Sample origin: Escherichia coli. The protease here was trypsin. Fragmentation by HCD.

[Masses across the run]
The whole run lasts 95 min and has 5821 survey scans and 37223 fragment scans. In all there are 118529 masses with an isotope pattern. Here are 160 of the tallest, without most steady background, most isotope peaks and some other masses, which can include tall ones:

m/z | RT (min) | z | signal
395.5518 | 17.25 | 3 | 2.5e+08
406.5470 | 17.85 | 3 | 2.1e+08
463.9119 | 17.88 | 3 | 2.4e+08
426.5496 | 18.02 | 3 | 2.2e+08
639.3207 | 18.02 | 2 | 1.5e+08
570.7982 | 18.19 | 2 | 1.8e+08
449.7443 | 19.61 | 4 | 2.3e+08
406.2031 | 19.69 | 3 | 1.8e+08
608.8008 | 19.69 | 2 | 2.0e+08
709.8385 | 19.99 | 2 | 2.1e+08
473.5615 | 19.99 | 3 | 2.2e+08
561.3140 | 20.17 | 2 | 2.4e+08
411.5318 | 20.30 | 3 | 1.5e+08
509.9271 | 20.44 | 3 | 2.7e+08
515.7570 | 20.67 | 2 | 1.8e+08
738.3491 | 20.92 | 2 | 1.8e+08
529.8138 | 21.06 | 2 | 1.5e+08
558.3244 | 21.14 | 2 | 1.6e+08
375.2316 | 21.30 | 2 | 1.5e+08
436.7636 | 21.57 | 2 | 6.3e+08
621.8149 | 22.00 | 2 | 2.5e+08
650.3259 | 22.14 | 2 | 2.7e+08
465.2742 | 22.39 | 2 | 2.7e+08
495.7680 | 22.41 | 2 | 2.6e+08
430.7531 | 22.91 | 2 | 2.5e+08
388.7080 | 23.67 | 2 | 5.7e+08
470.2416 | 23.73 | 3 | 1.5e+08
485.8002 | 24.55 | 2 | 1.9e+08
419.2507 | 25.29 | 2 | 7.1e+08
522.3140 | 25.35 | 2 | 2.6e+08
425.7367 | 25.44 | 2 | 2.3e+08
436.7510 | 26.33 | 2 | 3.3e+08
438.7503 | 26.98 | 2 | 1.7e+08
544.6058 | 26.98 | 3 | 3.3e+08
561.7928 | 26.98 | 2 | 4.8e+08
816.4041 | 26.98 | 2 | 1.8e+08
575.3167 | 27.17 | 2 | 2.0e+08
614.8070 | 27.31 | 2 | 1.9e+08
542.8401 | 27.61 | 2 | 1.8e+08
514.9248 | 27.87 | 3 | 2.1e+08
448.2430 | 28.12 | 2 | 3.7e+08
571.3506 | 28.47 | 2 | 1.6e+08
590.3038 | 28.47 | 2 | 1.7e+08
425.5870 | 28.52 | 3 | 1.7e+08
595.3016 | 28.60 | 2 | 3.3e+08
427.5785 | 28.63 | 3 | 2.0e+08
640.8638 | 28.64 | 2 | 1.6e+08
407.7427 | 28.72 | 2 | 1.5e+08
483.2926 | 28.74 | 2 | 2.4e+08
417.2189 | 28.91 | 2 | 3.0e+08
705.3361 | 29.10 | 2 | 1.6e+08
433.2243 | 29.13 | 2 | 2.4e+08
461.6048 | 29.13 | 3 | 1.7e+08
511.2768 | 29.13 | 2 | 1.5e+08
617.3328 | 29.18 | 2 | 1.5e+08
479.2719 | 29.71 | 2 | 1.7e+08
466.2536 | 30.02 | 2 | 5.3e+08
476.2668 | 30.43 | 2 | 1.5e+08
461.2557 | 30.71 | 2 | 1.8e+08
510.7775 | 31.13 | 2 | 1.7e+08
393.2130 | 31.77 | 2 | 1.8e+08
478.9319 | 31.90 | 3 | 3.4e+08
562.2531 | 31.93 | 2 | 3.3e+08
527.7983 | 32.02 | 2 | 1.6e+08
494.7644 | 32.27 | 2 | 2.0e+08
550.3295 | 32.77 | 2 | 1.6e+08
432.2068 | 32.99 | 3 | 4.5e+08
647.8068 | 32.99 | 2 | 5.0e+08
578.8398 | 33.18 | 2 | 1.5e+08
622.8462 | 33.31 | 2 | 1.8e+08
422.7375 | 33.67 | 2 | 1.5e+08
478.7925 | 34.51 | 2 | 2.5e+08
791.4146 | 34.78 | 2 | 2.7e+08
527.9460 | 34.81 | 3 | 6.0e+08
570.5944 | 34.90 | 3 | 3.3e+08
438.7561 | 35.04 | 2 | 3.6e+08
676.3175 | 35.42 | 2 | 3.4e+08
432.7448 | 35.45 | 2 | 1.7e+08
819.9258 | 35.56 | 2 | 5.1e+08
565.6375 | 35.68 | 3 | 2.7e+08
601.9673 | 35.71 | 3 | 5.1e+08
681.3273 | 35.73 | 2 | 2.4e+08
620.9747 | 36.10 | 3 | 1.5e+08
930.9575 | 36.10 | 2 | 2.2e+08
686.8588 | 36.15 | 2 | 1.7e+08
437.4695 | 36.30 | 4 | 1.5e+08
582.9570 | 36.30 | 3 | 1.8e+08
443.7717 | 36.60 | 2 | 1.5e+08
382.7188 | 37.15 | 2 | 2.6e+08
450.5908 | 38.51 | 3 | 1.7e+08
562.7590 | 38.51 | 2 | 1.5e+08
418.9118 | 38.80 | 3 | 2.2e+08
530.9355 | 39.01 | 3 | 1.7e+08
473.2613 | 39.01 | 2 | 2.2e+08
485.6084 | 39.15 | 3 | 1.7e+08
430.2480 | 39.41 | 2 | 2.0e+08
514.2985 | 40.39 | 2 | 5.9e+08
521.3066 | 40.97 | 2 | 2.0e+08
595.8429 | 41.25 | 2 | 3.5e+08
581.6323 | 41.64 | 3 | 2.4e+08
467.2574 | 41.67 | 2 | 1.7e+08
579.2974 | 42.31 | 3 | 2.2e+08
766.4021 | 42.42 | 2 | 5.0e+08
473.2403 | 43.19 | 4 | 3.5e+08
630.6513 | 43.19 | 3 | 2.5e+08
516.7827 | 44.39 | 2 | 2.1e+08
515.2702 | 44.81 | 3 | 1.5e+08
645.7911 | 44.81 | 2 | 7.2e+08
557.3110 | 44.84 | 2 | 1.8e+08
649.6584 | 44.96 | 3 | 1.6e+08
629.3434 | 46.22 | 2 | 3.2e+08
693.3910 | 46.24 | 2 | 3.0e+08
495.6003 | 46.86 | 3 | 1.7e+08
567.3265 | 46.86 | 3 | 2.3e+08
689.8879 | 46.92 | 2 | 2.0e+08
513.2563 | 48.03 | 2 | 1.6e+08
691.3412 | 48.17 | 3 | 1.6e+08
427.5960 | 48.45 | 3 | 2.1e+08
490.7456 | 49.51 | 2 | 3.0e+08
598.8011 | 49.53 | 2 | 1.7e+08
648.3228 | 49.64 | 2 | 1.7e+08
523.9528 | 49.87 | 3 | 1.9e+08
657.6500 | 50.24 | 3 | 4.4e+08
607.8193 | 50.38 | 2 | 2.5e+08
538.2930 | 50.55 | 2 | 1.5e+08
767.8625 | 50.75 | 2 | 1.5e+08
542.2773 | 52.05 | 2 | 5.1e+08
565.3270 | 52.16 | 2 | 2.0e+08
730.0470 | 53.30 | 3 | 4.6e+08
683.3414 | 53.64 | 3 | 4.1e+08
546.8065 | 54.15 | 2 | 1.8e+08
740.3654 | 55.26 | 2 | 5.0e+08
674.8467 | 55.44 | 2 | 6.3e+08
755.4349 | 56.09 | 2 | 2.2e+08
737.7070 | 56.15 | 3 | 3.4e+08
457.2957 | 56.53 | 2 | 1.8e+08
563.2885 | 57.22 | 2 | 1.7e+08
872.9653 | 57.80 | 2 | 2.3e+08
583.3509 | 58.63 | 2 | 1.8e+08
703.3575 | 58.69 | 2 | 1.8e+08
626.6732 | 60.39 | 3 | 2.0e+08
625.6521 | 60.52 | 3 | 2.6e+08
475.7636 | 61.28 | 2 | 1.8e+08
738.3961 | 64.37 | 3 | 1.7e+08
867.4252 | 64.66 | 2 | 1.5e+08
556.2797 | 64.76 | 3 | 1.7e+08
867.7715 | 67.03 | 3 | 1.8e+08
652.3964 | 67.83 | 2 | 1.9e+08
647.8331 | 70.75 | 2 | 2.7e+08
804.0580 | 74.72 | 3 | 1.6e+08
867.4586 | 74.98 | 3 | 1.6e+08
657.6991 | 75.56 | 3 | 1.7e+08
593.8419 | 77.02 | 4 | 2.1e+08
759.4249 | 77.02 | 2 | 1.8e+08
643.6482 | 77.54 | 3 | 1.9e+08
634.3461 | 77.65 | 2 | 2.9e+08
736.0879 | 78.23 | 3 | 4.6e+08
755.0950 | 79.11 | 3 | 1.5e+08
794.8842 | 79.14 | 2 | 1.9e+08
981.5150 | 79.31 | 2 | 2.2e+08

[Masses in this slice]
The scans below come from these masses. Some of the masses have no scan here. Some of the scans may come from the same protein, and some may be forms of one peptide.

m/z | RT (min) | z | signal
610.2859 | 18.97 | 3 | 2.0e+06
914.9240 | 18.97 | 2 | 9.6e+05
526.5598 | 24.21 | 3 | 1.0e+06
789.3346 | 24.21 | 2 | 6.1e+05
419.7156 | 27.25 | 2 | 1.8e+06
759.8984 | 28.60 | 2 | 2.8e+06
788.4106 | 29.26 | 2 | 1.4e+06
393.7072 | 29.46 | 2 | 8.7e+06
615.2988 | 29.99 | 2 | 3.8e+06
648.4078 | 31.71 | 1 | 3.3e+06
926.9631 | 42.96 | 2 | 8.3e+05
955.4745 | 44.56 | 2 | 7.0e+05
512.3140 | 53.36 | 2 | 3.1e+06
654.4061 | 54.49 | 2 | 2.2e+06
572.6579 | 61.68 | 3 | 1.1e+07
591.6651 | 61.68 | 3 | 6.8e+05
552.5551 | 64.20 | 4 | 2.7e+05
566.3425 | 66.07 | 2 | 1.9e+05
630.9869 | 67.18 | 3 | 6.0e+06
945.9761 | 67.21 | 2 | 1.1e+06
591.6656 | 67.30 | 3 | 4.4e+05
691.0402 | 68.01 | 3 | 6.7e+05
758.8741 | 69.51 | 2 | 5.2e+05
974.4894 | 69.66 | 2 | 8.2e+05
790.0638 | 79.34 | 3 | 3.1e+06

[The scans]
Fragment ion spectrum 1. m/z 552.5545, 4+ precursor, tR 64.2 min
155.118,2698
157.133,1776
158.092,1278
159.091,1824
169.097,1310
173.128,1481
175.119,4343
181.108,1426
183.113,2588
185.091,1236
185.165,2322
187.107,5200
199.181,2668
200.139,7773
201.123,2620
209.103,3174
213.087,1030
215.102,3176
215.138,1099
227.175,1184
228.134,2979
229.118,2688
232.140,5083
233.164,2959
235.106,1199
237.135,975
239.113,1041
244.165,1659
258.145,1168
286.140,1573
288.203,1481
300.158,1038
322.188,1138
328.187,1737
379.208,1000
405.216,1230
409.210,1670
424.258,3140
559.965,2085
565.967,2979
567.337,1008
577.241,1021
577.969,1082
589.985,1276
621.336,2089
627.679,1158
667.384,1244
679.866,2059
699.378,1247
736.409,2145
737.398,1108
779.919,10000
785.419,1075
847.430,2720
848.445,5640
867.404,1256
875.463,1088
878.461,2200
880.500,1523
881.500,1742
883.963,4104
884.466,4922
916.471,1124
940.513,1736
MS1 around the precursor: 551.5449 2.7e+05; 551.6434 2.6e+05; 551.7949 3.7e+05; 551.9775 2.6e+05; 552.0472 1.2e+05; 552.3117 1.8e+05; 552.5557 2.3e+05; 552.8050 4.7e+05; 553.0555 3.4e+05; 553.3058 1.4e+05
Sequence: IDVLAHSLNQLRPELFEGR, probability 0.99
Source protein: HTH-type transcriptional regulator MlrA (mlrA, P33358)
Peak identities:
| m/z | ion |
|---|---|
| 158.092 | y1-NH3+ |
| 175.119 | y1+ |
| 201.123 | a2+ |
| 229.118 | b2+ |
| 232.140 | y2+ |
| 322.188 | internal LAH |
| 328.187 | b3+ |
| 565.967 | y14+++ |
| 621.336 | y5+ |
| 679.866 | y11++ |
| 736.409 | b7+ |
| 779.919 | y13++ |
| 785.419 | b14-NH3++ |
| 847.430 | y7+ |
| 848.445 | y14++ |
| 875.463 | y15-NH3++ |
| 883.963 | y15++ |
| 884.466 | y15++ iso1 |
| 940.513 | y16++ |

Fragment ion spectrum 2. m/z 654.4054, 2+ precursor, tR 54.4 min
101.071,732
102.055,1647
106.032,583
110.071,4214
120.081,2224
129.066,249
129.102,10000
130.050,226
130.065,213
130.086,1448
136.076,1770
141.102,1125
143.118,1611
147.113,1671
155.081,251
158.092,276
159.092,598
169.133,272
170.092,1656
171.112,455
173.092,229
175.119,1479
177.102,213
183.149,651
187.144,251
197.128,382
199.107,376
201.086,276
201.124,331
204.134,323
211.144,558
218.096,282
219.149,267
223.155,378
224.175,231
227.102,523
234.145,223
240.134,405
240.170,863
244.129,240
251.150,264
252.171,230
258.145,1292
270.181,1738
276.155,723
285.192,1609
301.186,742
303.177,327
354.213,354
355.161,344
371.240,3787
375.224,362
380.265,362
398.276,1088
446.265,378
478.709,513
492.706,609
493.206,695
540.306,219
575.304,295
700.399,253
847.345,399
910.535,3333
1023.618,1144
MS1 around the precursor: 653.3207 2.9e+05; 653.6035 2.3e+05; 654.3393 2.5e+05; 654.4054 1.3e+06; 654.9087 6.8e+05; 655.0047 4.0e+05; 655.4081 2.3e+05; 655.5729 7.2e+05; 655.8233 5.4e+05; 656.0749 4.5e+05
Sequence: [+57.0215]-VKLPLTLDPVR, probability 0.50 or VK[+57.0215]LPLTLDPVR, probability 0.15
Source protein: Large ribosomal RNA subunit accumulation protein YceD (yceD, P0AB30), if the peptide is right
Peak identities for the leading candidate:
| m/z | ion |
|---|---|
| 129.102 | a1+ |
| 158.092 | y1-NH3+ |
| 175.119 | y1+ |
| 285.192 | b2+ |
| 354.213 | y3-NH3+ |
| 371.240 | y3+ |
| 380.265 | b3-H2O+ |
| 398.276 | b3+ |
| 540.306 | internal PLTLD |
| 700.399 | y6+ |
| 910.535 | y8+ |
| 1023.618 | y9+ |

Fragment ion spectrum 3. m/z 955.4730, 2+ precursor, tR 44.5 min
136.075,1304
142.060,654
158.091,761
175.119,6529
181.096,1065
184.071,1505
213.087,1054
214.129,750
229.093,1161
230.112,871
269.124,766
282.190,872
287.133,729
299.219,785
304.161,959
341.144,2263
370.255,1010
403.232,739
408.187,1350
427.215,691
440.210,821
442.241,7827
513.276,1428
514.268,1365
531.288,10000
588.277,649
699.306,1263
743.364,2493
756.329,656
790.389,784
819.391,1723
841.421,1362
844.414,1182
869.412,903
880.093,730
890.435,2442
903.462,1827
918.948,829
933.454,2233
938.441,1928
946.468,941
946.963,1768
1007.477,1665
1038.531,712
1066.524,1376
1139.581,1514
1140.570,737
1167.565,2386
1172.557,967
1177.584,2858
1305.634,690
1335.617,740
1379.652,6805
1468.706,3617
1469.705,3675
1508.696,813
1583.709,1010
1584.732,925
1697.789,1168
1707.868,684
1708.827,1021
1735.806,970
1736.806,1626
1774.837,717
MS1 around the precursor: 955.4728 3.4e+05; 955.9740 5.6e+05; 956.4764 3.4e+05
Sequence: [+57.0215]-RLDYQGIYTPDQVER, probability 0.85
Source protein: Large ribosomal RNA subunit accumulation protein YceD (yceD, P0AB30)
Peak identities:
| m/z | ion |
|---|---|
| 136.075 | immonium Y |
| 158.091 | y1-NH3+ |
| 175.119 | y1+ |
| 213.087 | internal PD |
| 214.129 | b1+ |
| 287.133 | y2-NH3+ |
| 299.219 | a2+ |
| 304.161 | y2+ |
| 341.144 | internal PDQ |
| 403.232 | y3+ |
| 440.210 | internal PDQV |
| 442.241 | b3+ |
| 513.276 | y4-H2O+ |
| 514.268 | y4-NH3+ |
| 531.288 | y4+ |
| 588.277 | b4-NH3+ |
| 743.364 | y6+ |
| 790.389 | b6+ |
| 844.414 | y7+ |
| 903.462 | b7+ |
| 946.468 | prec-H2O++ |
| 946.963 | prec-NH3++ |
| 1007.477 | y8+ |
| 1038.531 | a8+ |
| 1066.524 | b8+ |
| 1139.581 | a9+ |
| 1167.565 | b9+ |
| 1177.584 | y10+ |
| 1305.634 | y11+ |
| 1379.652 | b11+ |
| 1468.706 | y12+ |
| 1469.705 | y12+ iso1 |
| 1583.709 | y13+ |
| 1735.806 | b14+ |
| 1736.806 | b14+ iso1 |

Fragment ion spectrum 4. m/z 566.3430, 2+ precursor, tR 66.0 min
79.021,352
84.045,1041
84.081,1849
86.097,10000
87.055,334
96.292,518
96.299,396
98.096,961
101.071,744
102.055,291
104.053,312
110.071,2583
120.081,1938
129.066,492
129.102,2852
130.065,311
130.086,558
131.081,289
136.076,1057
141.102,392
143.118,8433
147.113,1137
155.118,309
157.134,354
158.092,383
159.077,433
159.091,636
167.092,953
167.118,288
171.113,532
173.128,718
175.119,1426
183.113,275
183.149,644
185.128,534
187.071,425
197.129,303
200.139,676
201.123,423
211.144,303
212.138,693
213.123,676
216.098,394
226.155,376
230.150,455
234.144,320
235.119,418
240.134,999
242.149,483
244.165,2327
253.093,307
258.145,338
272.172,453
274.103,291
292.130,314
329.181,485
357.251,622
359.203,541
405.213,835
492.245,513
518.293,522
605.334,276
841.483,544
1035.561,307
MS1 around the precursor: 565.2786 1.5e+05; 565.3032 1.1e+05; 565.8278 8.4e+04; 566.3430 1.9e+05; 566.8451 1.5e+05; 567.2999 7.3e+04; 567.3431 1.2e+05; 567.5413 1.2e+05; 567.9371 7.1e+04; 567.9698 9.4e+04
Sequence: [+57.0215]-LSLQYILPK, probability 0.50
Source protein: Phosphatidylserine decarboxylase proenzyme (psd, P0A8K3), if the peptide is right
Peak identities:
| m/z | ion |
|---|---|
| 84.045 | immonium Q-NH3 |
| 84.081 | immonium K-NH3 |
| 86.097 | immonium L/I |
| 101.071 | immonium Q |
| 129.102 | y1-H2O+ |
| 130.086 | y1-NH3+ |
| 136.076 | immonium Y |
| 143.118 | a1+ |
| 147.113 | y1+ |
| 171.113 | b1+ |
| 173.128 | internal SL-CO |
| 183.113 | internal SL-H2O |
| 183.149 | internal LP-CO |
| 201.123 | internal SL |
| 211.144 | internal LP |
| 226.155 | y2-H2O+ |
| 230.150 | a2+ |
| 240.134 | b2-H2O+ |
| 242.149 | internal LQ |
| 244.165 | y2+ |
| 258.145 | b2+ |
| 292.130 | internal QY |
| 329.181 | internal SLQ |
| 357.251 | y3+ |
| 405.213 | internal LQY |
| 492.245 | internal SLQY |

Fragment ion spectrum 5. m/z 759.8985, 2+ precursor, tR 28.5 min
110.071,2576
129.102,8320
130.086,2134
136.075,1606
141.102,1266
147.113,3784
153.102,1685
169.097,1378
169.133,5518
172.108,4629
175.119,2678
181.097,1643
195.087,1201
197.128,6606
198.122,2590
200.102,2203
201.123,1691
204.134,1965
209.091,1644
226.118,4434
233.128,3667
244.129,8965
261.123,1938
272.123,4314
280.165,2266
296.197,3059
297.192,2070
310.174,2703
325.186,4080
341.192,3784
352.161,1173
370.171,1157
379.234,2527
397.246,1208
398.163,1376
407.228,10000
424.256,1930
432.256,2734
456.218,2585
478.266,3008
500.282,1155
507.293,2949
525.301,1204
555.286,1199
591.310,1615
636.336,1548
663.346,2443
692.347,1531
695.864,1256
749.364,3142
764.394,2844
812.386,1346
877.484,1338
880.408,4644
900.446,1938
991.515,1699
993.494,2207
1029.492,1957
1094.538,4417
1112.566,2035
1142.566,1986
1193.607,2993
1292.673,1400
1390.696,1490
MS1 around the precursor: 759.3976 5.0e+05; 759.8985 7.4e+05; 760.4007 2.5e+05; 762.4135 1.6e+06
Sequence: KDGNLNLTGQAPYK, probability 0.99
Source protein: Cytoskeleton protein RodZ (rodZ, Q7ABM8)
Peak identities:
| m/z | ion |
|---|---|
| 129.102 | y1-H2O+ |
| 130.086 | y1-NH3+ |
| 136.075 | immonium Y |
| 147.113 | y1+ |
| 226.118 | b2-H2O+ |
| 244.129 | b2+ |
| 310.174 | y2+ |
| 398.163 | b4-NH3+ |
| 407.228 | y3+ |
| 478.266 | y4+ |
| 663.346 | y6+ |
| 764.394 | y7+ |
| 877.484 | y8+ |
| 991.515 | y9+ |
| 1112.566 | b11+ |
| 1390.696 | y13+ |

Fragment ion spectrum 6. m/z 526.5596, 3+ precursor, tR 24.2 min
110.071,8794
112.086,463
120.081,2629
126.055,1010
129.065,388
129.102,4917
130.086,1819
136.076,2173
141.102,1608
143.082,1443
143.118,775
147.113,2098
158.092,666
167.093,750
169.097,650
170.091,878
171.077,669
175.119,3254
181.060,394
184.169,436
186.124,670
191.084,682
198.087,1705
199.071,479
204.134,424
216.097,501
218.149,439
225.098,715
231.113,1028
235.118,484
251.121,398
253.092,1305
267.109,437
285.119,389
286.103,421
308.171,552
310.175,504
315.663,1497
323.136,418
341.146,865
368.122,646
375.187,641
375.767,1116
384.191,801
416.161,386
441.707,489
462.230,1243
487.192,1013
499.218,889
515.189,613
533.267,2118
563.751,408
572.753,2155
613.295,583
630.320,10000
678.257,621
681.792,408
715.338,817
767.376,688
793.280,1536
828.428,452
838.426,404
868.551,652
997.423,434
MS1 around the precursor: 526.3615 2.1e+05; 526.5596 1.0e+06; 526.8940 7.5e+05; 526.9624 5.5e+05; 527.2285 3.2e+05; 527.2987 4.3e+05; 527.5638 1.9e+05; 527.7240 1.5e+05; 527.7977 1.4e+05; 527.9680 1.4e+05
Sequence: QSSMFDDHPASAER, probability 0.99
Source protein: Metalloprotease LoiP (loiP, P25894)
Peak identities:
| m/z | ion |
|---|---|
| 110.071 | immonium H |
| 112.086 | immonium R-NH3 |
| 120.081 | immonium F |
| 141.102 | internal PA-CO |
| 158.092 | y1-NH3+ |
| 169.097 | internal PA |
| 175.119 | y1+ |
| 198.087 | b2-H2O+ |
| 199.071 | b2-NH3+ |
| 216.097 | b2+ |
| 225.098 | internal DH-CO |
| 235.118 | internal HP |
| 253.092 | internal DH |
| 285.119 | b3-H2O+ |
| 286.103 | b3-NH3+ |
| 315.663 | y6++ |
| 368.122 | internal DDH |
| 375.187 | y7-H2O++ |
| 384.191 | y7++ |
| 416.161 | b4-H2O+ |
| 441.707 | y8++ |
| 462.230 | y4+ |
| 499.218 | y9++ |
| 515.189 | internal FDDH |
| 533.267 | y5+ |
| 563.751 | y10-H2O++ |
| 572.753 | y10++ |
| 613.295 | y6-NH3+ |
| 630.320 | y6+ |
| 678.257 | b6-H2O+ |
| 681.792 | y12++ |
| 767.376 | y7+ |
| 793.280 | b7-H2O+ |
| 997.423 | y9+ |

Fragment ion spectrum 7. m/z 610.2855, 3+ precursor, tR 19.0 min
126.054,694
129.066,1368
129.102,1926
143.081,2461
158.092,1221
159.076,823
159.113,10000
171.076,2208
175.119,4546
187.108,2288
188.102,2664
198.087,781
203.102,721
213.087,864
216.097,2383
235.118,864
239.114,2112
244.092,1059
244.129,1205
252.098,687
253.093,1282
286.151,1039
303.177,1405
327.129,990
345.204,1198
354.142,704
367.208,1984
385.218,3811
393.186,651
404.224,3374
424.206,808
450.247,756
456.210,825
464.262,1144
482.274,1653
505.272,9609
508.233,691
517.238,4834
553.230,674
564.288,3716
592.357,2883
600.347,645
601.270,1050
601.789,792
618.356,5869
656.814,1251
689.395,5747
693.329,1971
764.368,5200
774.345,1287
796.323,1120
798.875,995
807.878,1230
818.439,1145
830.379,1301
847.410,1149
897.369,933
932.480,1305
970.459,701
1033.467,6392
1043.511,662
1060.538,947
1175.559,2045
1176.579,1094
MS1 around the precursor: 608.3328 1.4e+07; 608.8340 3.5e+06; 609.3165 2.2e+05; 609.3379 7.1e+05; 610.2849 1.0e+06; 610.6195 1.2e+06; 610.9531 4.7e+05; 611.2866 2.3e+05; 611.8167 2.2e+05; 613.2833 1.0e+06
Sequence: NTEATHDQNEALTTGAR, probability 0.99
Source protein: Cytoskeleton protein RodZ (rodZ, Q7ABM8)
Peak identities:
| m/z | ion |
|---|---|
| 158.092 | y1-NH3+ |
| 175.119 | y1+ |
| 188.102 | a2+ |
| 198.087 | b2-H2O+ |
| 216.097 | b2+ |
| 286.151 | y3-NH3+ |
| 303.177 | y3+ |
| 327.129 | b3-H2O+ |
| 345.204 | y7++ |
| 354.142 | internal THD |
| 404.224 | y4+ |
| 505.272 | y5+ |
| 600.347 | y6-H2O+ |
| 618.356 | y6+ |
| 656.814 | y12++ |
| 689.395 | y7+ |
| 818.439 | y8+ |
| 897.369 | b8+ |
| 932.480 | y9+ |
| 1043.511 | y10-NH3+ |
| 1060.538 | y10+ |
| 1175.559 | y11+ |

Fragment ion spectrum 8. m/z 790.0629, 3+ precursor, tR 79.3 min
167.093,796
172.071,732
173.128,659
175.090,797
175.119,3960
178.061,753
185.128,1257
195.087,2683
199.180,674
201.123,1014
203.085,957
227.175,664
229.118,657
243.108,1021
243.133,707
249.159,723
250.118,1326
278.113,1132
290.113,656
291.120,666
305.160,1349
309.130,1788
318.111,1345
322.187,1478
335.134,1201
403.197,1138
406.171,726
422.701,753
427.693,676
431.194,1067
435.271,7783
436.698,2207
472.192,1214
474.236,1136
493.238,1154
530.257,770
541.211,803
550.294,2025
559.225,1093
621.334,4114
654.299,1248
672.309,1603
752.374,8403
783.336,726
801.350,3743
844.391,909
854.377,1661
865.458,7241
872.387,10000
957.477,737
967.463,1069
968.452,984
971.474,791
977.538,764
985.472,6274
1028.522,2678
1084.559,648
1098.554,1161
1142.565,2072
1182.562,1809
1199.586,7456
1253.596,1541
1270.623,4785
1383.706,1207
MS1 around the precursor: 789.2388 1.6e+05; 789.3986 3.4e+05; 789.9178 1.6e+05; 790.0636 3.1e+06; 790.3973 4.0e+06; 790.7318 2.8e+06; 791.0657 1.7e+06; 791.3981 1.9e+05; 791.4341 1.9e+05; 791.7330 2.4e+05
Sequence: GHNYSLEALLAGNYLMADLFR, probability 0.99
Source protein: Phosphatidylserine decarboxylase proenzyme (psd, P0A8K3)
Peak identities:
| m/z | ion |
|---|---|
| 167.093 | a2+ |
| 172.071 | internal GN |
| 173.128 | internal SL-CO |
| 175.090 | internal MA-CO |
| 175.119 | y1+ |
| 185.128 | internal AL |
| 195.087 | b2+ |
| 199.180 | internal LL-CO |
| 201.123 | internal SL |
| 203.085 | internal MA |
| 227.175 | internal LL |
| 229.118 | internal DL |
| 243.108 | internal AGN |
| 243.133 | internal LE |
| 250.118 | internal NY-CO |
| 278.113 | internal NY |
| 291.120 | b3-H2O+ |
| 305.160 | y2-NH3+ |
| 309.130 | b3+ |
| 318.111 | internal MAD |
| 322.187 | y2+ |
| 335.134 | internal GNY |
| 406.171 | internal AGNY |
| 427.693 | b8-H2O++ |
| 431.194 | internal LMAD |
| 435.271 | y3+ |
| 436.698 | b8++ |
| 472.192 | b4+ |
| 493.238 | b9++ |
| 541.211 | b5-H2O+ |
| 550.294 | y4+ |
| 559.225 | b5+ |
| 621.334 | y5+ |
| 654.299 | b6-H2O+ |
| 672.309 | b6+ |
| 752.374 | y6+ |
| 783.336 | b7-H2O+ |
| 801.350 | b7+ |
| 844.391 | a8+ |
| 854.377 | b8-H2O+ |
| 865.458 | y7+ |
| 872.387 | b8+ |
| 957.477 | a9+ |
| 967.463 | b18++ |
| 968.452 | b9-NH3+ |
| 985.472 | b9+ |
| 1028.522 | y8+ |
| 1098.554 | b10+ |
| 1142.565 | y9+ |
| 1182.562 | y10-NH3+ |
| 1199.586 | y10+ |
| 1253.596 | y11-NH3+ |
| 1270.623 | y11+ |
| 1383.706 | y12+ |

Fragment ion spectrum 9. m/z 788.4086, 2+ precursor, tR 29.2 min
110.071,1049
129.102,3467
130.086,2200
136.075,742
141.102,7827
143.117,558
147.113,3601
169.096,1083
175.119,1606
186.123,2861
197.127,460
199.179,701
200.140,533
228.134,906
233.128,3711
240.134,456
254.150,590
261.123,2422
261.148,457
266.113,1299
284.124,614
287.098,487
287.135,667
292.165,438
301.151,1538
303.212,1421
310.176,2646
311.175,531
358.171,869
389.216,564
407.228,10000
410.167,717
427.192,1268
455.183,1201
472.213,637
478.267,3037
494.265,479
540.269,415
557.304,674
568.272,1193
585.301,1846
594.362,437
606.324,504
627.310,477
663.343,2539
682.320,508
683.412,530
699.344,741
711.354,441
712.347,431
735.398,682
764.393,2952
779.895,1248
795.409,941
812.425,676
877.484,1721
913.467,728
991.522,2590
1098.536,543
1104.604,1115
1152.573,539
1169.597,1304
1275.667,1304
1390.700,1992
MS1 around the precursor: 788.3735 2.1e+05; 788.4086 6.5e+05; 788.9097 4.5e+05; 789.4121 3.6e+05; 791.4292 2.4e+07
Compared with scan 5, the neutral mass is about 57.02 Da heavier. The peaks in common include scan 5's y2+, y3+, y4+, y6+, y7+, y8+, y9+ and y13+. Moved by the same mass: that scan's b2+ to 301.151, b11+ to 1169.597.
Sequence: [+57.0215]-KDGNLNLTGQAPYK, probability 0.90
Source protein: Cytoskeleton protein RodZ (rodZ, Q7ABM8)
Peak identities:
| m/z | ion |
|---|---|
| 129.102 | y1-H2O+ |
| 130.086 | y1-NH3+ |
| 136.075 | immonium Y |
| 141.102 | internal AP-CO |
| 147.113 | y1+ |
| 169.096 | internal AP |
| 186.123 | b1+ |
| 200.140 | internal NL-CO |
| 228.134 | internal NL |
| 233.128 | internal PY-CO |
| 261.123 | internal PY |
| 284.124 | b2-NH3+ |
| 287.098 | internal DGN |
| 287.135 | internal TGQ |
| 292.165 | y2-H2O+ |
| 301.151 | b2+ |
| 310.176 | y2+ |
| 358.171 | b3+ |
| 389.216 | y3-H2O+ |
| 407.228 | y3+ |
| 455.183 | b4-NH3+ |
| 472.213 | b4+ |
| 478.267 | y4+ |
| 557.304 | a5+ |
| 568.272 | b5-NH3+ |
| 585.301 | b5+ |
| 606.324 | y5+ |
| 663.343 | y6+ |
| 682.320 | b6-NH3+ |
| 699.344 | b6+ |
| 764.393 | y7+ |
| 779.895 | prec-NH3++ |
| 795.409 | b7-NH3+ |
| 812.425 | b7+ |
| 877.484 | y8+ |
| 913.467 | b8+ |
| 991.522 | y9+ |
| 1098.536 | b10+ |
| 1104.604 | y10+ |
| 1152.573 | b11-NH3+ |
| 1169.597 | b11+ |
| 1275.667 | y12+ |
| 1390.700 | y13+ |

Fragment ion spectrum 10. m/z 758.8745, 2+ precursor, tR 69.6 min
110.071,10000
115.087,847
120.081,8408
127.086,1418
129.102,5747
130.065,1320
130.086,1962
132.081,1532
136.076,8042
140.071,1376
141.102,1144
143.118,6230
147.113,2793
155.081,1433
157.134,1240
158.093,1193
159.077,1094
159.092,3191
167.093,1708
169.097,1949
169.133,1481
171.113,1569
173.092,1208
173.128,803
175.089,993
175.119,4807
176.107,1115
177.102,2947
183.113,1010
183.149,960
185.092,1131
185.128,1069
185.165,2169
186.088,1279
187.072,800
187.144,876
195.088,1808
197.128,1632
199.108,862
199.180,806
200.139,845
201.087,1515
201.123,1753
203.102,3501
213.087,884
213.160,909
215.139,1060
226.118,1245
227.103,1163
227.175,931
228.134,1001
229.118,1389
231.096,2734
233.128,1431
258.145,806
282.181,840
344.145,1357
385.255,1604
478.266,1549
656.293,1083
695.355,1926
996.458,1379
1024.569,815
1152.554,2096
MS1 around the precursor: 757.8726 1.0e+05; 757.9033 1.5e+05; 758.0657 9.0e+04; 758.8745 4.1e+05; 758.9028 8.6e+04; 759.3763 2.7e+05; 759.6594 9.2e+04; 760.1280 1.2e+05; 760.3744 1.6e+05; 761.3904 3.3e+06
Sequence: [+57.0215]-LGHGVWDLMFER, probability 0.35 or LGH[+57.0215]GVWDLMFER, probability 0.15
Source protein: tRNA (guanine-N(7)-)-methyltransferase (trmB, P0A8I6), if the peptide is right
Peak identities for the leading candidate:
| m/z | ion |
|---|---|
| 110.071 | immonium H |
| 120.081 | immonium F |
| 143.118 | a1+ |
| 158.093 | y1-NH3+ |
| 159.092 | immonium W |
| 171.113 | b1+ |
| 175.119 | y1+ |
| 200.139 | a2+ |
| 228.134 | b2+ |
| 695.355 | y5+ |
| 996.458 | y7+ |
| 1152.554 | y9+ |

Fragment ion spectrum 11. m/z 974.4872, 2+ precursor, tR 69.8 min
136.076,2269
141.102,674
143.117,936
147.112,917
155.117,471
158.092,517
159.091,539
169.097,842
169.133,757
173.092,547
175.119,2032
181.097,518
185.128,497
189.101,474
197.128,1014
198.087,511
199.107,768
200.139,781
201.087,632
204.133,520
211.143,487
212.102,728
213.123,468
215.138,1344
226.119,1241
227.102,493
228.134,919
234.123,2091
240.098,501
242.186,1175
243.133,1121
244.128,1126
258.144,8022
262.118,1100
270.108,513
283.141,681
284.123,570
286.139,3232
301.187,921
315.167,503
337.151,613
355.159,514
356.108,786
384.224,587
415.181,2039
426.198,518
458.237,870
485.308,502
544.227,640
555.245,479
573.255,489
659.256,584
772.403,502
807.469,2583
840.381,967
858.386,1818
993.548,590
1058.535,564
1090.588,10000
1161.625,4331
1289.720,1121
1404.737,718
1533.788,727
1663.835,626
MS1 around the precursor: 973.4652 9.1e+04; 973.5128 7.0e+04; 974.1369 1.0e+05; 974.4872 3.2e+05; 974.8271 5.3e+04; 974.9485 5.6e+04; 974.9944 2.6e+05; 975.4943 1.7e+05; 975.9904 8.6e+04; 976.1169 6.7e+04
Sequence: [+57.0215]-DIEEDKAPADLASTFLR, probability 0.60 or D[+57.0215]IEEDKAPADLASTFLR, probability 0.10
Source protein: Cytoskeleton protein RodZ (rodZ, Q7ABM8), if the peptide is right
Peak identities for the leading candidate:
| m/z | ion |
|---|---|
| 141.102 | internal AP-CO |
| 158.092 | y1-NH3+ |
| 169.097 | internal AP |
| 175.119 | y1+ |
| 185.128 | internal LA |
| 200.139 | internal KA |
| 215.138 | internal IE-CO |
| 243.133 | internal IE |
| 244.128 | internal DK |
| 258.144 | a2+ |
| 284.123 | internal PAD |
| 286.139 | b2+ |
| 315.167 | internal DKA |
| 355.159 | internal APAD |
| 415.181 | b3+ |
| 544.227 | b4+ |
| 659.256 | b5+ |
| 807.469 | y7+ |
| 858.386 | b7+ |
| 1090.588 | y10+ |
| 1161.625 | y11+ |
| 1289.720 | y12+ |
| 1404.737 | y13+ |
| 1533.788 | y14+ |

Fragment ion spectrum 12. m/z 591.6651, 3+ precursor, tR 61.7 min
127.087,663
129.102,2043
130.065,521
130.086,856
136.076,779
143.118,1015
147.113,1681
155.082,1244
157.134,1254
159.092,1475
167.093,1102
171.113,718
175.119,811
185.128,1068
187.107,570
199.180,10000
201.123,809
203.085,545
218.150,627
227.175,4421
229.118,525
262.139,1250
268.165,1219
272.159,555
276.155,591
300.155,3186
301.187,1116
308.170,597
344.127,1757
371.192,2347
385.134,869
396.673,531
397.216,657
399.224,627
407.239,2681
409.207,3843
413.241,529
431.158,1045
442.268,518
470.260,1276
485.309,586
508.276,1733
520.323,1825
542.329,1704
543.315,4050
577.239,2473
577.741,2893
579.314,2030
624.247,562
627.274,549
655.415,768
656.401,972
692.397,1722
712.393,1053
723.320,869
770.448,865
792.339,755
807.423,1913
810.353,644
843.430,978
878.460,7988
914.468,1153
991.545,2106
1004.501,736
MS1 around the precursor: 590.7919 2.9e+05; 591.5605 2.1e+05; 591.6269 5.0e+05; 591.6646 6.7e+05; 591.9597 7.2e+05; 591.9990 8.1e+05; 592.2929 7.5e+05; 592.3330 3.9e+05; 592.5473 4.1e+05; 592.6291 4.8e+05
Sequence: [+57.0215]-LVHIPEEELLPGLEK, probability 0.80 or LVH[+57.0215]IPEEELLPGLEK, probability 0.10
Source protein: Cytoskeleton protein RodZ (rodZ, Q7ABM8)
Peak identities for the leading candidate:
| m/z | ion |
|---|---|
| 129.102 | y1-H2O+ |
| 130.086 | y1-NH3+ |
| 143.118 | a1+ |
| 147.113 | y1+ |
| 171.113 | b1+ |
| 272.159 | y5++ |
| 276.155 | y2+ |
| 407.239 | b3+ |
| 520.323 | b4+ |
| 543.315 | y5+ |
| 656.401 | y6+ |
| 1004.501 | b8+ |

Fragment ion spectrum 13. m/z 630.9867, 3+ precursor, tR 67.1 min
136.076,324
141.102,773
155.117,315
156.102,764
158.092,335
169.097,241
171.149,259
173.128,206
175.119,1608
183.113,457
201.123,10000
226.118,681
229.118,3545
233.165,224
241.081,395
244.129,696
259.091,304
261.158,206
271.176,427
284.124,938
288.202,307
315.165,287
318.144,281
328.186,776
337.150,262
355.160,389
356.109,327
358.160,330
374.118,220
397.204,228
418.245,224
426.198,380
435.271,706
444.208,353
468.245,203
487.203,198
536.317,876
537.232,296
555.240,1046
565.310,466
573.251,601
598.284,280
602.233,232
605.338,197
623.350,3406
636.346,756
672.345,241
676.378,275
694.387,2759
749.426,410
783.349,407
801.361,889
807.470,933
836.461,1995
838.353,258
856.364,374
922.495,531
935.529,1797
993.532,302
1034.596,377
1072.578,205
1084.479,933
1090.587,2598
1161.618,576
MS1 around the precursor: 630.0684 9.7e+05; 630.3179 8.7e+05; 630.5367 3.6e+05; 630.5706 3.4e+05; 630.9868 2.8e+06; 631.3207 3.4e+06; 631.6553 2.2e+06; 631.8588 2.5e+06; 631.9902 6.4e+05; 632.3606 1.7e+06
Sequence: DIEEDKAPADLASTFLR, probability 0.99
Source protein: Cytoskeleton protein RodZ (rodZ, Q7ABM8)
Peak identities:
| m/z | ion |
|---|---|
| 141.102 | internal AP-CO |
| 158.092 | y1-NH3+ |
| 169.097 | internal AP |
| 175.119 | y1+ |
| 201.123 | a2+ |
| 229.118 | b2+ |
| 233.165 | internal FL-CO |
| 241.081 | internal EE-H2O |
| 244.129 | internal DK |
| 259.091 | internal EE |
| 261.158 | internal FL |
| 271.176 | y2-NH3+ |
| 284.124 | internal PAD |
| 288.202 | y2+ |
| 315.165 | internal DKA |
| 355.160 | internal APAD |
| 356.109 | internal EED-H2O |
| 358.160 | b3+ |
| 374.118 | internal EED |
| 397.204 | internal PADL |
| 418.245 | y3-NH3+ |
| 435.271 | y3+ |
| 444.208 | internal EDKA |
| 468.245 | internal PADLA |
| 487.203 | b4+ |
| 536.317 | y4+ |
| 602.233 | b5+ |
| 605.338 | y5-H2O+ |
| 623.350 | y5+ |
| 676.378 | y6-H2O+ |
| 694.387 | y6+ |
| 783.349 | b7-H2O+ |
| 801.361 | b7+ |
| 807.470 | y7+ |
| 922.495 | y8+ |
| 993.532 | y9+ |
| 1072.578 | y10-H2O+ |
| 1084.479 | b10+ |
| 1090.587 | y10+ |
| 1161.618 | y11+ |
Looks chimeric with: DLVVSLAYQVR [z=2] - b3+ 328.186, y4+ 565.310, y5+ 636.346, y6+ 749.426, y7+ 836.461, y8+ 935.529, y9+ 1034.596

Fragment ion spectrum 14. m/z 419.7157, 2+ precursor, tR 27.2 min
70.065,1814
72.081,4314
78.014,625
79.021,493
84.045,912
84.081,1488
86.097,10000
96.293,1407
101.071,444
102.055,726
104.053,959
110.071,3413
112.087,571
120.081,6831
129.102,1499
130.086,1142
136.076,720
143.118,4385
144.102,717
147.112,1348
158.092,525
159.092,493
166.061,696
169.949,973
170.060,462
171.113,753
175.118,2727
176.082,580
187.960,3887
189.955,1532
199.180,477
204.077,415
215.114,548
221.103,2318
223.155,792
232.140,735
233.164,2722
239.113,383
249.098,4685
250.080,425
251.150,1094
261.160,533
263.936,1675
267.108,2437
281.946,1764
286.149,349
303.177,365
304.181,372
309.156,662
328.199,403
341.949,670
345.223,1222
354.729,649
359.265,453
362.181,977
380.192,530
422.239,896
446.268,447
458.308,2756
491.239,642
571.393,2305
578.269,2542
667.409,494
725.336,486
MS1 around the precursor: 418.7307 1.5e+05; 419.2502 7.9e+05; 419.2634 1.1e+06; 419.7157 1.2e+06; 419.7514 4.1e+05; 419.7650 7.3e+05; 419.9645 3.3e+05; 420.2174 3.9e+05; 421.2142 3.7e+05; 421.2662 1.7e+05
Sequence: LFSGMQR, probability 0.98
Source protein: Cytoskeleton protein RodZ (rodZ, Q7ABM8)
Peak identities:
| m/z | ion |
|---|---|
| 84.045 | immonium Q-NH3 |
| 86.097 | immonium L/I |
| 101.071 | immonium Q |
| 104.053 | immonium M |
| 112.087 | immonium R-NH3 |
| 120.081 | immonium F |
| 158.092 | y1-NH3+ |
| 175.118 | y1+ |
| 233.164 | a2+ |
| 261.160 | b2+ |
| 286.149 | y2-NH3+ |
| 303.177 | y2+ |
| 491.239 | y4+ |
| 578.269 | y5+ |
| 725.336 | y6+ |
Looks chimeric with: EHILLGR [z=2] - y2+ 232.140, b2+ 267.108, y3+ 345.223, b3+ 380.192, y4+ 458.308, y5+ 571.393

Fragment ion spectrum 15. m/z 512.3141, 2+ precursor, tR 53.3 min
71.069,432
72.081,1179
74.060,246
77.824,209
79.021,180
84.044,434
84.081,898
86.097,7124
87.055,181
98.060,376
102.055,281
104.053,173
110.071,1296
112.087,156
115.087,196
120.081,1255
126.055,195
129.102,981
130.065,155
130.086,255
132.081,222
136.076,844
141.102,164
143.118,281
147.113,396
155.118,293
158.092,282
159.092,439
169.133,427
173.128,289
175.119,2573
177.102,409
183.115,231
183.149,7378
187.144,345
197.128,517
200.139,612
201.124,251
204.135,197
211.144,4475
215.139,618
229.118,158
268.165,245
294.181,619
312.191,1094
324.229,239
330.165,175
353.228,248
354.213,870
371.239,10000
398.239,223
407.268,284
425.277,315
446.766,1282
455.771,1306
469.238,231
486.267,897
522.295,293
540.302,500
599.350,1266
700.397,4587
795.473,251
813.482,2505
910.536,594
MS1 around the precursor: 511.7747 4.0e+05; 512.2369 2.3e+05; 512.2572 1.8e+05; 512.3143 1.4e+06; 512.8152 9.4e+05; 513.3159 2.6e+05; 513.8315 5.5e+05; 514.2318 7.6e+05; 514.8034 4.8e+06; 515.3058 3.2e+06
Sequence: LPLTLDPVR, probability 0.99
Source protein: Large ribosomal RNA subunit accumulation protein YceD (yceD, P0AB30)
Peak identities:
| m/z | ion |
|---|---|
| 72.081 | immonium V |
| 74.060 | immonium T |
| 86.097 | immonium L/I |
| 112.087 | immonium R-NH3 |
| 158.092 | y1-NH3+ |
| 169.133 | internal PV-CO |
| 175.119 | y1+ |
| 183.149 | a2+ |
| 187.144 | internal LT-CO |
| 197.128 | internal PV |
| 201.124 | internal LD-CO |
| 211.144 | b2+ |
| 215.139 | internal LT |
| 229.118 | internal LD |
| 294.181 | internal PLT-H2O |
| 312.191 | internal PLT |
| 324.229 | b3+ |
| 330.165 | internal TLD |
| 353.228 | y3-H2O+ |
| 354.213 | y3-NH3+ |
| 371.239 | y3+ |
| 398.239 | y7-H2O++ |
| 407.268 | b4-H2O+ |
| 425.277 | b4+ |
| 446.766 | y8-H2O++ |
| 455.771 | y8++ |
| 469.238 | y4-NH3+ |
| 486.267 | y4+ |
| 540.302 | internal PLTLD |
| 599.350 | y5+ |
| 700.397 | y6+ |
| 795.473 | y7-H2O+ |
| 813.482 | y7+ |
| 910.536 | y8+ |

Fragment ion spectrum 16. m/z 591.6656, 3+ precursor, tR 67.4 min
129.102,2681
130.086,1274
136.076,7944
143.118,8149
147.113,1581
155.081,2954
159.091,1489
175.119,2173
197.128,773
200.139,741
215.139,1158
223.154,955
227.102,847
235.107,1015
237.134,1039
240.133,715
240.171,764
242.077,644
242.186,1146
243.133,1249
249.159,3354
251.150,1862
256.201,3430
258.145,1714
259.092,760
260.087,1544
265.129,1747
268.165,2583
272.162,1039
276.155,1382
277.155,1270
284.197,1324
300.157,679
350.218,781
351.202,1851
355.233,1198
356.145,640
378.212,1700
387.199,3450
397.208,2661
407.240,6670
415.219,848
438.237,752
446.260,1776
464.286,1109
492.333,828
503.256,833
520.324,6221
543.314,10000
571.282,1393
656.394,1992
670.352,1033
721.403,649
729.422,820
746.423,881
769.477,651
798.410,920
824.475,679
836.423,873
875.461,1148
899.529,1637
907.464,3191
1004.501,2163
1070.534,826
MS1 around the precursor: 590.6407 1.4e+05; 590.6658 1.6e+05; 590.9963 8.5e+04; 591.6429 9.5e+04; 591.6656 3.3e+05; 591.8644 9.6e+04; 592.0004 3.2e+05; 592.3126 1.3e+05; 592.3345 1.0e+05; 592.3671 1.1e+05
Sequence: [+57.0215]-LVHIPEEELLPGLEK, probability 0.60 or LVH[+57.0215]IPEEELLPGLEK, probability 0.15
Source protein: Cytoskeleton protein RodZ (rodZ, Q7ABM8), if the peptide is right
Peak identities for the leading candidate:
| m/z | ion |
|---|---|
| 129.102 | y1-H2O+ |
| 130.086 | y1-NH3+ |
| 143.118 | a1+ |
| 147.113 | y1+ |
| 242.186 | a2+ |
| 258.145 | y2-H2O+ |
| 268.165 | internal LPG |
| 272.162 | y5++ |
| 276.155 | y2+ |
| 300.157 | internal GLE |
| 350.218 | internal VHI |
| 356.145 | internal PEE |
| 397.208 | internal PGLE |
| 407.240 | b3+ |
| 438.237 | b7++ |
| 446.260 | y4+ |
| 520.324 | b4+ |
| 543.314 | y5+ |
| 656.394 | y6+ |
| 746.423 | b6+ |
| 769.477 | y7+ |
| 875.461 | b7+ |
| 1004.501 | b8+ |

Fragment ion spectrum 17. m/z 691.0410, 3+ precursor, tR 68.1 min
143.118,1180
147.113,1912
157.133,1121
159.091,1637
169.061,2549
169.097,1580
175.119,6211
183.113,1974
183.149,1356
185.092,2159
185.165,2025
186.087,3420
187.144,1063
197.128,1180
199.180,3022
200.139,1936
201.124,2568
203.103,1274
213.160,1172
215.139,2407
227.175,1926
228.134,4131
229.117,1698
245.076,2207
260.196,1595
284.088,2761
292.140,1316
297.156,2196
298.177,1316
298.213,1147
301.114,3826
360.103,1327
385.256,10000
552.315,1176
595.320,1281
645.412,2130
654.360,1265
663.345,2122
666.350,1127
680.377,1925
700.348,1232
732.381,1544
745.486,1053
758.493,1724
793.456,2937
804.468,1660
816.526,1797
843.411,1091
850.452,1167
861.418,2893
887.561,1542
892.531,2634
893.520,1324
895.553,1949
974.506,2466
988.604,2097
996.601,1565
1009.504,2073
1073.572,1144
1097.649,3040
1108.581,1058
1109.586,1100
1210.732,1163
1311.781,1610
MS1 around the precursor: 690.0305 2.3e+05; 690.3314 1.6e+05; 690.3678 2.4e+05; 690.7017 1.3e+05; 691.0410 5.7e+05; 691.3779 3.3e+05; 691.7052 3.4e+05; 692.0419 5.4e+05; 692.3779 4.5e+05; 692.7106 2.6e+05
Sequence: GQDYPAQTLTTHLFIPLR, probability 0.99
Source protein: HTH-type transcriptional regulator MlrA (mlrA, P33358)
Peak identities:
| m/z | ion |
|---|---|
| 169.061 | b2-NH3+ |
| 175.119 | y1+ |
| 186.087 | b2+ |
| 284.088 | b3-NH3+ |
| 297.156 | internal PAQ |
| 301.114 | b3+ |
| 385.256 | y3+ |
| 645.412 | y5+ |
| 758.493 | y6+ |
| 804.468 | y14++ |
| 895.553 | y7+ |
| 996.601 | y8+ |
| 1097.649 | y9+ |
| 1210.732 | y10+ |
| 1311.781 | y11+ |

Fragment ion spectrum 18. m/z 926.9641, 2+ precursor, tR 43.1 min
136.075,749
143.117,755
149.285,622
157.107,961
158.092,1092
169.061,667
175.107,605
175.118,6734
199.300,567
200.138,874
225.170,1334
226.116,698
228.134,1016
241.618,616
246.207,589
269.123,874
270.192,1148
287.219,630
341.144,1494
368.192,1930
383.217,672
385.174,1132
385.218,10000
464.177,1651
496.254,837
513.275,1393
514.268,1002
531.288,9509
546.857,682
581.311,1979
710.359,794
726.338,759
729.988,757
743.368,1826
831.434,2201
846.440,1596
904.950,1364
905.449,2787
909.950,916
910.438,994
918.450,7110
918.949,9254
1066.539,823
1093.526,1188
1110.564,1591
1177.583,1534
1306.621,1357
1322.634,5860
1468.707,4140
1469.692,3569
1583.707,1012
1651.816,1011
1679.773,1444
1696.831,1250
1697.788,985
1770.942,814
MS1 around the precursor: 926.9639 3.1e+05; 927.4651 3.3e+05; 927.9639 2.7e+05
Relative to scan 3, the neutral mass is about 57.02 Da lighter. Shared peaks include that scan's y1+, y4+, y6+, y10+ and y12+. Shifted by that mass: that scan's b3+ to 385.218, b7+ to 846.440, b9+ to 1110.564, b11+ to 1322.634.
Sequence: RLDYQGIYTPDQVER, probability 0.99
Source protein: Large ribosomal RNA subunit accumulation protein YceD (yceD, P0AB30)
Peak identities:
| m/z | ion |
|---|---|
| 136.075 | immonium Y |
| 157.107 | y1-H2O+ |
| 158.092 | y1-NH3+ |
| 175.118 | y1+ |
| 200.138 | internal QV-CO |
| 228.134 | internal QV |
| 270.192 | b2+ |
| 341.144 | internal PDQ |
| 368.192 | b3-NH3+ |
| 385.218 | b3+ |
| 464.177 | internal DYQG |
| 496.254 | b8-H2O++ |
| 513.275 | y4-H2O+ |
| 531.288 | y4+ |
| 726.338 | y6-NH3+ |
| 743.368 | y6+ |
| 846.440 | b7+ |
| 918.450 | prec-NH3++ |
| 918.949 | prec-NH3++ iso1 |
| 1093.526 | b9-NH3+ |
| 1110.564 | b9+ |
| 1177.583 | y10+ |
| 1322.634 | b11+ |
| 1468.707 | y12+ |
| 1679.773 | y14-NH3+ |
| 1696.831 | y14+ |

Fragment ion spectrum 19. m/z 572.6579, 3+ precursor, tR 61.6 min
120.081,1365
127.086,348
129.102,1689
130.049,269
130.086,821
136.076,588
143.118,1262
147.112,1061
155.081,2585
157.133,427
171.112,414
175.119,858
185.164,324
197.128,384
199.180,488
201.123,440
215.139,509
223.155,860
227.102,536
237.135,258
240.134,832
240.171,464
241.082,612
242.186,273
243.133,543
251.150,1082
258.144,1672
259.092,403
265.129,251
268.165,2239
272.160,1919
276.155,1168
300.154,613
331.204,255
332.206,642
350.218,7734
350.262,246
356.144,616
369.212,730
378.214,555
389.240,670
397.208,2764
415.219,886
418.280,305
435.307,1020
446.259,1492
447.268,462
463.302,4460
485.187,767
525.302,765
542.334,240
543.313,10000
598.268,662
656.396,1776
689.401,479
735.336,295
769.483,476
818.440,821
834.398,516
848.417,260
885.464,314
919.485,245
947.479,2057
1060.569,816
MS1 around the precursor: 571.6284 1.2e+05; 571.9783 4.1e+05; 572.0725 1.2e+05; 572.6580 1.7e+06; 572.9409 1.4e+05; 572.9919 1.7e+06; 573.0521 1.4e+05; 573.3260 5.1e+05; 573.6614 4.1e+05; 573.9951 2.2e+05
Sequence: LVHIPEEELLPGLEK, probability 0.99
Source protein: Cytoskeleton protein RodZ (rodZ, Q7ABM8)
Peak identities:
| m/z | ion |
|---|---|
| 127.086 | internal PG-CO |
| 129.102 | y1-H2O+ |
| 130.086 | y1-NH3+ |
| 143.118 | internal GL-CO |
| 147.112 | y1+ |
| 155.081 | internal PG |
| 171.112 | internal GL |
| 185.164 | a2+ |
| 215.139 | internal EL-CO |
| 223.155 | internal HI-CO |
| 227.102 | internal PE |
| 237.135 | internal VH |
| 241.082 | internal EE-H2O |
| 243.133 | internal EL |
| 251.150 | internal HI |
| 258.144 | y2-H2O+ |
| 259.092 | internal EE |
| 268.165 | internal LPG |
| 272.160 | y5++ |
| 276.155 | y2+ |
| 300.154 | internal GLE |
| 332.206 | b3-H2O+ |
| 350.218 | b3+ |
| 356.144 | internal PEE |
| 389.240 | y3+ |
| 397.208 | internal PGLE |
| 435.307 | a4+ |
| 446.259 | y4+ |
| 447.268 | internal VHIP |
| 463.302 | b4+ |
| 485.187 | internal PEEE |
| 525.302 | y5-H2O+ |
| 543.313 | y5+ |
| 598.268 | internal PEEEL |
| 656.396 | y6+ |
| 689.401 | b6+ |
| 769.483 | y7+ |
| 818.440 | b7+ |
| 919.485 | a8+ |
| 947.479 | b8+ |
| 1060.569 | b9+ |

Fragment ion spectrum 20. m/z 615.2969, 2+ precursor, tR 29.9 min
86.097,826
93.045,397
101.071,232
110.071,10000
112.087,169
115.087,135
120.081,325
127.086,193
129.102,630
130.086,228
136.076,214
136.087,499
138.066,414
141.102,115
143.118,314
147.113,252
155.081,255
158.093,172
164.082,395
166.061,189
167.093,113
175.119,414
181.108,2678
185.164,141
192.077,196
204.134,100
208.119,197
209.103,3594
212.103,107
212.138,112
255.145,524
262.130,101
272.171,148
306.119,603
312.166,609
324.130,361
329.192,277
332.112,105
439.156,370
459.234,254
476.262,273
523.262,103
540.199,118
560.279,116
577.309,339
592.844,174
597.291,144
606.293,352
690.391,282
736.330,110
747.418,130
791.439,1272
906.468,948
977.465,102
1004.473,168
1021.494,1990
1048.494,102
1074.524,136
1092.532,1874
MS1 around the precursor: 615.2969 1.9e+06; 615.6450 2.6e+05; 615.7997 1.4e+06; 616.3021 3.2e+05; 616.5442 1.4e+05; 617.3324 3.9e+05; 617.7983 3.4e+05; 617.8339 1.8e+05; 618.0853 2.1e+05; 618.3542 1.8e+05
Sequence: not identified

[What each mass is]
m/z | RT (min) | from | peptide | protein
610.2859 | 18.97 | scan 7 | NTEATHDQNEALTTGAR | rodZ
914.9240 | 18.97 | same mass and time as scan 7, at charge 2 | NTEATHDQNEALTTGAR | rodZ
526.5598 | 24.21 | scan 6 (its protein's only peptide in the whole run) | QSSMFDDHPASAER | loiP (rests on one peptide)
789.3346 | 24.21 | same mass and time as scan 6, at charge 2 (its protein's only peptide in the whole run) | QSSMFDDHPASAER | loiP (rests on one peptide)
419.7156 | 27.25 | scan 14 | LFSGMQR | rodZ
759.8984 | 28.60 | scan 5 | KDGNLNLTGQAPYK | rodZ
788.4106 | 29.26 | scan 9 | [+57.0215]-KDGNLNLTGQAPYK | rodZ
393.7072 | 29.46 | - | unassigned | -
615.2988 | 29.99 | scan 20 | unassigned | -
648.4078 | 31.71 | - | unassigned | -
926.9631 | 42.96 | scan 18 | RLDYQGIYTPDQVER | yceD
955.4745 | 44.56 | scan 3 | [+57.0215]-RLDYQGIYTPDQVER | yceD
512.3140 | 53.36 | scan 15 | LPLTLDPVR | yceD
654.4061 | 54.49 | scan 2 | [+57.0215]-VKLPLTLDPVR (uncertain) | yceD, if the peptide is right
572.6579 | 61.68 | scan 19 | LVHIPEEELLPGLEK | rodZ
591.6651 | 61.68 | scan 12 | [+57.0215]-LVHIPEEELLPGLEK (site uncertain) | rodZ
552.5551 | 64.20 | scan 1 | IDVLAHSLNQLRPELFEGR | mlrA
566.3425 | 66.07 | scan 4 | [+57.0215]-LSLQYILPK (uncertain) | psd, if the peptide is right
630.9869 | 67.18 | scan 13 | DIEEDKAPADLASTFLR | rodZ
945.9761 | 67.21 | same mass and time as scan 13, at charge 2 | DIEEDKAPADLASTFLR | rodZ
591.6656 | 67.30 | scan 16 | [+57.0215]-LVHIPEEELLPGLEK (uncertain) | rodZ, if the peptide is right
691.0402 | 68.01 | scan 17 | GQDYPAQTLTTHLFIPLR | mlrA
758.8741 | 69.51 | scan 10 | [+57.0215]-LGHGVWDLMFER (only a guess) | trmB, if the peptide is right
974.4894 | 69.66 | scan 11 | [+57.0215]-DIEEDKAPADLASTFLR (uncertain) | rodZ, if the peptide is right
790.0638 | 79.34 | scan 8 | GHNYSLEALLAGNYLMADLFR | psd

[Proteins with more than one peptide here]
- Scans 1 and 17: 2 peptides of HTH-type transcriptional regulator MlrA (mlrA, P33358). These scans cover residues 108-125 and 192-210 of its 243 residues.
- Scans 3, 15 and 18: 2 peptides of Large ribosomal RNA subunit accumulation protein YceD (yceD, P0AB30). These scans cover residues 6-14 and 19-33 of its 173 residues. Scan 2 may belong here too.
- Scans 5, 7, 9, 12, 13, 14 and 19: 5 peptides of Cytoskeleton protein RodZ (rodZ, Q7ABM8). These scans cover residues 2-18, 46-62, 71-85 and 275-295 of its 337 residues. Scans 11 and 16 may belong here too.